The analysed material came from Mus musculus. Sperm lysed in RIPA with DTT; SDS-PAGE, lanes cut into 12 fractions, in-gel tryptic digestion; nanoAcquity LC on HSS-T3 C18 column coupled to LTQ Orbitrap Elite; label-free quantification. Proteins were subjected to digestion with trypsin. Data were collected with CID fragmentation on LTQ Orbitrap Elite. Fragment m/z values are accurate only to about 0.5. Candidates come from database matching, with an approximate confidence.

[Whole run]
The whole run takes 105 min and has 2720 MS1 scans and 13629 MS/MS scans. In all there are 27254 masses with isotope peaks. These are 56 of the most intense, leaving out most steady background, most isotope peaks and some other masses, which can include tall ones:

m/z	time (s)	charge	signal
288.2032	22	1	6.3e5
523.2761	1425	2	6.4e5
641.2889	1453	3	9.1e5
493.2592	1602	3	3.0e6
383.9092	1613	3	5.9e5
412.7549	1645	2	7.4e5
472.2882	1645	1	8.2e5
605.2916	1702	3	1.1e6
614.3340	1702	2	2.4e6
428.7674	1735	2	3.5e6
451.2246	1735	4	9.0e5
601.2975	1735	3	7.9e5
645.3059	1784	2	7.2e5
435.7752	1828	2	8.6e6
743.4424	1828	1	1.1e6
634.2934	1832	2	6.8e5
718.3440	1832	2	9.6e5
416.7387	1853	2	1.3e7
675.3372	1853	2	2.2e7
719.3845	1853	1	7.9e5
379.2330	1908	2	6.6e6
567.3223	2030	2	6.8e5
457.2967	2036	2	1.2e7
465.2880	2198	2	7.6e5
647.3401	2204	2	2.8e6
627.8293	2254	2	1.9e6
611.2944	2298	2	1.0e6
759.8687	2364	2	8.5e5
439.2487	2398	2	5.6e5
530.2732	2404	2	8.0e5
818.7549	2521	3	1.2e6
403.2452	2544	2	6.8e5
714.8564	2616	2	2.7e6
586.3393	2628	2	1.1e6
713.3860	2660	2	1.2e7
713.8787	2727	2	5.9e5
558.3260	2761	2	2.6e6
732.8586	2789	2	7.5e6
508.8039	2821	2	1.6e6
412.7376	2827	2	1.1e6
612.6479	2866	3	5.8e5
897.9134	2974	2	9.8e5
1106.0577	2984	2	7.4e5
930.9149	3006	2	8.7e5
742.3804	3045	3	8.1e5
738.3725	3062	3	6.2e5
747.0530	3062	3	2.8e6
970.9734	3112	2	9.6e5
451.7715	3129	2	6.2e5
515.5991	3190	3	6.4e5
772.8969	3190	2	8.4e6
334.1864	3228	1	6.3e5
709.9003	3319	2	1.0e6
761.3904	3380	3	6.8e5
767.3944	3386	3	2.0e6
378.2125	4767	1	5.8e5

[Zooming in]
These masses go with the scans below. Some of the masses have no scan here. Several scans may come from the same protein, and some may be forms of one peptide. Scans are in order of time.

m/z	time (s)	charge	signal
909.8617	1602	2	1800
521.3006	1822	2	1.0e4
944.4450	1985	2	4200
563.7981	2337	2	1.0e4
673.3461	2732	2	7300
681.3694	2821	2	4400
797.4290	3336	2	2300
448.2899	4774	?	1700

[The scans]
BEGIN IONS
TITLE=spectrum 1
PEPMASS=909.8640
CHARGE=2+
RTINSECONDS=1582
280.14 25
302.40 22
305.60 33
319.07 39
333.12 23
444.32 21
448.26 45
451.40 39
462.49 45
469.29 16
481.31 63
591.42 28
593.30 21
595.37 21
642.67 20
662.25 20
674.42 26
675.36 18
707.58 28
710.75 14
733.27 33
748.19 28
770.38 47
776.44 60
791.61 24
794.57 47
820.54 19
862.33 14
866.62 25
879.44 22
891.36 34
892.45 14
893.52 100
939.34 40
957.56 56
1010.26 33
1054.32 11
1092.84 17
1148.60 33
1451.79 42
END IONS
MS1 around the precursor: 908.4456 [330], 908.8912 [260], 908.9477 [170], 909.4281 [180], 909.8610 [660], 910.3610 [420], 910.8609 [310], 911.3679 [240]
Possible identities:
* (-17.03)-QNQDEETEAEAEEADK (99%)
Source protein: IQ domain-containing protein F3 (Iqcf3, Q9D498)
Fragment ions: 957.56: b8+, 462.49: y4+, 451.40: b4-H2O+, 591.42: y5+, 791.61: y7+, 333.12: y3+, 444.32: y4-H2O+, 662.25: y6+, 1092.84: y10+, 469.29: b4+, 862.33: y8+

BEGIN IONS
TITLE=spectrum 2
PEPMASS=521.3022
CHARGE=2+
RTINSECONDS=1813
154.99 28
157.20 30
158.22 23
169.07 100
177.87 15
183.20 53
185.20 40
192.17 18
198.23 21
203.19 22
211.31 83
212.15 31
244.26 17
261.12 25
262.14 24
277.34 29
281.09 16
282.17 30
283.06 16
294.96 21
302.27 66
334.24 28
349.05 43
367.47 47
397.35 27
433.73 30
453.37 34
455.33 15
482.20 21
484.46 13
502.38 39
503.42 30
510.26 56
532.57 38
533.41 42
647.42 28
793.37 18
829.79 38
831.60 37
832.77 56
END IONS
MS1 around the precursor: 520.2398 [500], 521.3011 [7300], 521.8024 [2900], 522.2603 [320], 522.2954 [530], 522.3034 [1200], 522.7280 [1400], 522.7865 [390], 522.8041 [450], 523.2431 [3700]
Possible identities:
* LPAIDQASVK (90%)
Source protein: RING-type E3 ubiquitin transferase (Marchf10, E9PX79)
Fragment ions: 211.31: b2+, 510.26: b5+, 183.20: a2+, 532.57: y5+, 831.60: y8+, 282.17: b3+, 647.42: y6+

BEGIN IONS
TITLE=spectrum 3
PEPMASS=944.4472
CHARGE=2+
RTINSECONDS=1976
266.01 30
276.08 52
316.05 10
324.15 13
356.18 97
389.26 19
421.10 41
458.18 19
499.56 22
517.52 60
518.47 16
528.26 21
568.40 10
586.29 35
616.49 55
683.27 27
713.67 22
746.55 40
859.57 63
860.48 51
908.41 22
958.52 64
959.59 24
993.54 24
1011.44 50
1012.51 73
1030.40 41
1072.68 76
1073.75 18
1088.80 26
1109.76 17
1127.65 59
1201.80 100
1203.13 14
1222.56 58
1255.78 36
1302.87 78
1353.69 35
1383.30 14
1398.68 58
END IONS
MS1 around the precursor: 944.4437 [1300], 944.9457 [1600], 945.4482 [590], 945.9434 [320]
Possible identities:
* ETPEETENVNEVQLEK (99%)
Source protein: IQ domain-containing protein F3 (Iqcf3, Q9D498)
Fragment ions: 1201.80: y10+, 1302.87: y11+, 1072.68: y9+, 958.52: y8+, 859.57: y7+, 517.52: y4+, 616.49: y5+, 276.08: y2+, 1011.44: b9-H2O+, 586.29: b5+, 1353.69: b12-H2O+, 959.59: y8+ isotope, 389.26: y3+, 1073.75: y9+ isotope, 518.47: y4+ isotope, 568.40: b5-H2O+

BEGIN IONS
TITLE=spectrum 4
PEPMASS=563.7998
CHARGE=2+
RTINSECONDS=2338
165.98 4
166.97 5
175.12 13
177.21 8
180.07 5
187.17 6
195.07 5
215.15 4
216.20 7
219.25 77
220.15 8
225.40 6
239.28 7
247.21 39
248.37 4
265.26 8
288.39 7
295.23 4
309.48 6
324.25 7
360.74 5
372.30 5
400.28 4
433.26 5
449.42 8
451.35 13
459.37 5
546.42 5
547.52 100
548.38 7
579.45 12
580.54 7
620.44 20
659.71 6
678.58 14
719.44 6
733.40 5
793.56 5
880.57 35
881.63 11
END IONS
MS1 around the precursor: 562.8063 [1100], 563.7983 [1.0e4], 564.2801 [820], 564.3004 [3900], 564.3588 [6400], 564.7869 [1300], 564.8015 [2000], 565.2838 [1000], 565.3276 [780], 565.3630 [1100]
Possible identities:
* FVSDVQYLR (99%)
Source protein: RING-type E3 ubiquitin transferase (Marchf10, E9PX79)
Fragment ions: 219.25: a2+, 247.21: b2+, 880.57: y7+, 678.58: y5+, 175.12: y1+, 451.35: y3+, 579.45: y4+, 881.63: y7+ isotope, 449.42: b4+, 288.39: y2+, 548.38: b5+, 793.56: y6+, 433.26: y3-H2O+

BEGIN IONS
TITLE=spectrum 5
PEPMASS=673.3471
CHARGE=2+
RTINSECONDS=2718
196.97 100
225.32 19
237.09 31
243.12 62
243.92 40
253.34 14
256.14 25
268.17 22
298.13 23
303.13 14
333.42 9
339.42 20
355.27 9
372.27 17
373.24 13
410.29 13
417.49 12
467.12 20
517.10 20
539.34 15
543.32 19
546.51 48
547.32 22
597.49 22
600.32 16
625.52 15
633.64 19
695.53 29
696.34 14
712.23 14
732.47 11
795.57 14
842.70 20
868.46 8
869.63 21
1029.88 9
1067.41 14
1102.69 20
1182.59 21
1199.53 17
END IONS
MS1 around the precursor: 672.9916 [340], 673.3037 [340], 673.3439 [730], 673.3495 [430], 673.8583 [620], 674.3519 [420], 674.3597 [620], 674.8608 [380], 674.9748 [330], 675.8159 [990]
Possible identities:
* EIELEVSEIER (99%)
Source protein: Proteasome subunit alpha type-8 (Psma8, Q9CWH6)
Fragment ions: 243.12: b2+, 546.51: y4+, 695.53: b6-H2O+, 547.32: y4+ isotope, 225.32: b2-H2O+, 633.64: y5+, 372.27: b3+, 696.34: b6-H2O+ isotope, 417.49: y3+, 732.47: y6+

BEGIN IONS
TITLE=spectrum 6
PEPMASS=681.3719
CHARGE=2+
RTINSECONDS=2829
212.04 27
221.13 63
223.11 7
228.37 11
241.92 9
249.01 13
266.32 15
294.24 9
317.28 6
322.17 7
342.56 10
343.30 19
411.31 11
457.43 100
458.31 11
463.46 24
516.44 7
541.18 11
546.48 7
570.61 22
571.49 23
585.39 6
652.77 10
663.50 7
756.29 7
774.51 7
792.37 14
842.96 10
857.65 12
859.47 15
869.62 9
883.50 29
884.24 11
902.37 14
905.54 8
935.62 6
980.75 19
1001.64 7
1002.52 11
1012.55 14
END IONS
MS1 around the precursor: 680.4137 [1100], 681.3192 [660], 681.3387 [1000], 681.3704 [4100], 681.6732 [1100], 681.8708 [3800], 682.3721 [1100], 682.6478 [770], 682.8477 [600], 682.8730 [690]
Possible identities:
* TFTEEALLNPVK (99%)
Source protein: Protein STPG4 (Stpg4, Q9DAG5)
Fragment ions: 457.43: y4+, 221.13: a2+, 883.50: y8+, 343.30: y3+, 1012.55: y9+, 792.37: b7+, 249.01: b2+, 458.31: y4+ isotope, 1002.52: b9-NH3+, 342.56: y6++, 905.54: b8+, 1001.64: b9-H2O+, 774.51: b7-H2O+, 322.17: a3+

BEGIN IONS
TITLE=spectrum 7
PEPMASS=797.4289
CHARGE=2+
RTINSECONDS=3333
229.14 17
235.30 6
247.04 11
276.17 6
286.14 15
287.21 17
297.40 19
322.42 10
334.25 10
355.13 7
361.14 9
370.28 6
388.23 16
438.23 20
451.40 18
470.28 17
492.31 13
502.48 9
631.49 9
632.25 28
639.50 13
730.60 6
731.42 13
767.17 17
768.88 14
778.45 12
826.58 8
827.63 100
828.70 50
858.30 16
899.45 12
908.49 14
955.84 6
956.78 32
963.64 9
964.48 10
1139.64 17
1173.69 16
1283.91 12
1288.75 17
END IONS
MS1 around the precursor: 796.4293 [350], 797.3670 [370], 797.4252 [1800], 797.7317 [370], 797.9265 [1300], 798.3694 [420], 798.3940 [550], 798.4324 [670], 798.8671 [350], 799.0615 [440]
Possible identities:
* YM(+15.99)SAGLQPVPIVFR (99%)
Source protein: Pyruvate dehydrogenase E1 component subunit beta, mitochondrial (Pdhb, Q9D051)
Fragment ions: 827.63: y7+, 828.70: y7+ isotope, 451.40: b4-H2O+, 1173.69: b11+, 639.50: b6+, 1283.91: y12+, 322.42: y2+, 631.49: y5+, 963.64: b9+, 370.28: a3+, 730.60: y6+, 955.84: y8+

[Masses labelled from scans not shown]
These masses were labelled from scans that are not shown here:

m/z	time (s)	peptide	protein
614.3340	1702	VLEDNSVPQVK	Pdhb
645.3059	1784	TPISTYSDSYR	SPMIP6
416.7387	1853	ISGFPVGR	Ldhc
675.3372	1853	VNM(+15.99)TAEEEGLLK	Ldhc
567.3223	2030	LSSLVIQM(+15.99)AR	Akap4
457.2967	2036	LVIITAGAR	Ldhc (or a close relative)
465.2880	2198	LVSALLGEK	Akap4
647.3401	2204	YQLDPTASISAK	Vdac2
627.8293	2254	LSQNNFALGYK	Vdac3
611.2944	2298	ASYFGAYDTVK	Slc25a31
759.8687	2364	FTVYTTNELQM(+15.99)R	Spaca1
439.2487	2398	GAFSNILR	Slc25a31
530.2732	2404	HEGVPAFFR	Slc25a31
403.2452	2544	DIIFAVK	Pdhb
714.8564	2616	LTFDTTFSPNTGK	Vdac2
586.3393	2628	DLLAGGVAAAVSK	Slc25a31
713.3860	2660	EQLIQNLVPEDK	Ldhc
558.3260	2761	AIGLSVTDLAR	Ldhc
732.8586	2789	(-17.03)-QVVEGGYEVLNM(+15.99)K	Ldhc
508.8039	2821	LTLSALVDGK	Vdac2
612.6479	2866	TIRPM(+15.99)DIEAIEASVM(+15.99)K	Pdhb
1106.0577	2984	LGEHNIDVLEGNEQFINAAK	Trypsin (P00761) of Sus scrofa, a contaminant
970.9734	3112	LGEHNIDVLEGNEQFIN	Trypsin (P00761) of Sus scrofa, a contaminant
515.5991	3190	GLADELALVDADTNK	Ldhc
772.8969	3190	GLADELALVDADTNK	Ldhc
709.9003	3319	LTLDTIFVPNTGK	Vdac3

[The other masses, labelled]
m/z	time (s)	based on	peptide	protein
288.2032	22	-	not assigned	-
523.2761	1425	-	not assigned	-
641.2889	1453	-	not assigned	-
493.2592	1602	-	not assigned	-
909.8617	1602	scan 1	(-17.03)-QNQDEETEAEAEEADK	Iqcf3
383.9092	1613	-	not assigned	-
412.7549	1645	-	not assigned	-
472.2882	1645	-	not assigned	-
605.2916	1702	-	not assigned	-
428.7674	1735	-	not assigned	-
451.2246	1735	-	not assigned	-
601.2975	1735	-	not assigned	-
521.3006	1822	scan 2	LPAIDQASVK	Marchf10
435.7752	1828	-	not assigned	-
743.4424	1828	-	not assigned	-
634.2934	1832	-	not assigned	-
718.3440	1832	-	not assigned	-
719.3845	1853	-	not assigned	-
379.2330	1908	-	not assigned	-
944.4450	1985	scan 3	ETPEETENVNEVQLEK	Iqcf3
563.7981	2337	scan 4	FVSDVQYLR	Marchf10
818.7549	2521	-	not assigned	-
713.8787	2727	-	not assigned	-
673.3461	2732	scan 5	EIELEVSEIER	Psma8
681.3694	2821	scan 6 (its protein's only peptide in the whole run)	TFTEEALLNPVK	Stpg4 (rests on one peptide)
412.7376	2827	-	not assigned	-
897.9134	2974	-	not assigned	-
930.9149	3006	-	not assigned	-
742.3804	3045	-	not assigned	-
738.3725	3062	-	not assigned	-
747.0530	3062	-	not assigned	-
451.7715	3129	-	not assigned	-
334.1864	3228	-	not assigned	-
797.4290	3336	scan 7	YM(+15.99)SAGLQPVPIVFR	Pdhb
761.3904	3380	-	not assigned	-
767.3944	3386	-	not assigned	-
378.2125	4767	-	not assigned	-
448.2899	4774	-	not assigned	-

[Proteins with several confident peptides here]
- Scans 1 and 3: 2 peptides of IQ domain-containing protein F3 (Iqcf3, Q9D498). These scans cover residues 10-41 of its 203 residues.
- Scans 2 and 4: 2 peptides of RING-type E3 ubiquitin transferase (Marchf10, E9PX79). These scans cover residues 11-19 and 95-104 of its 788 residues.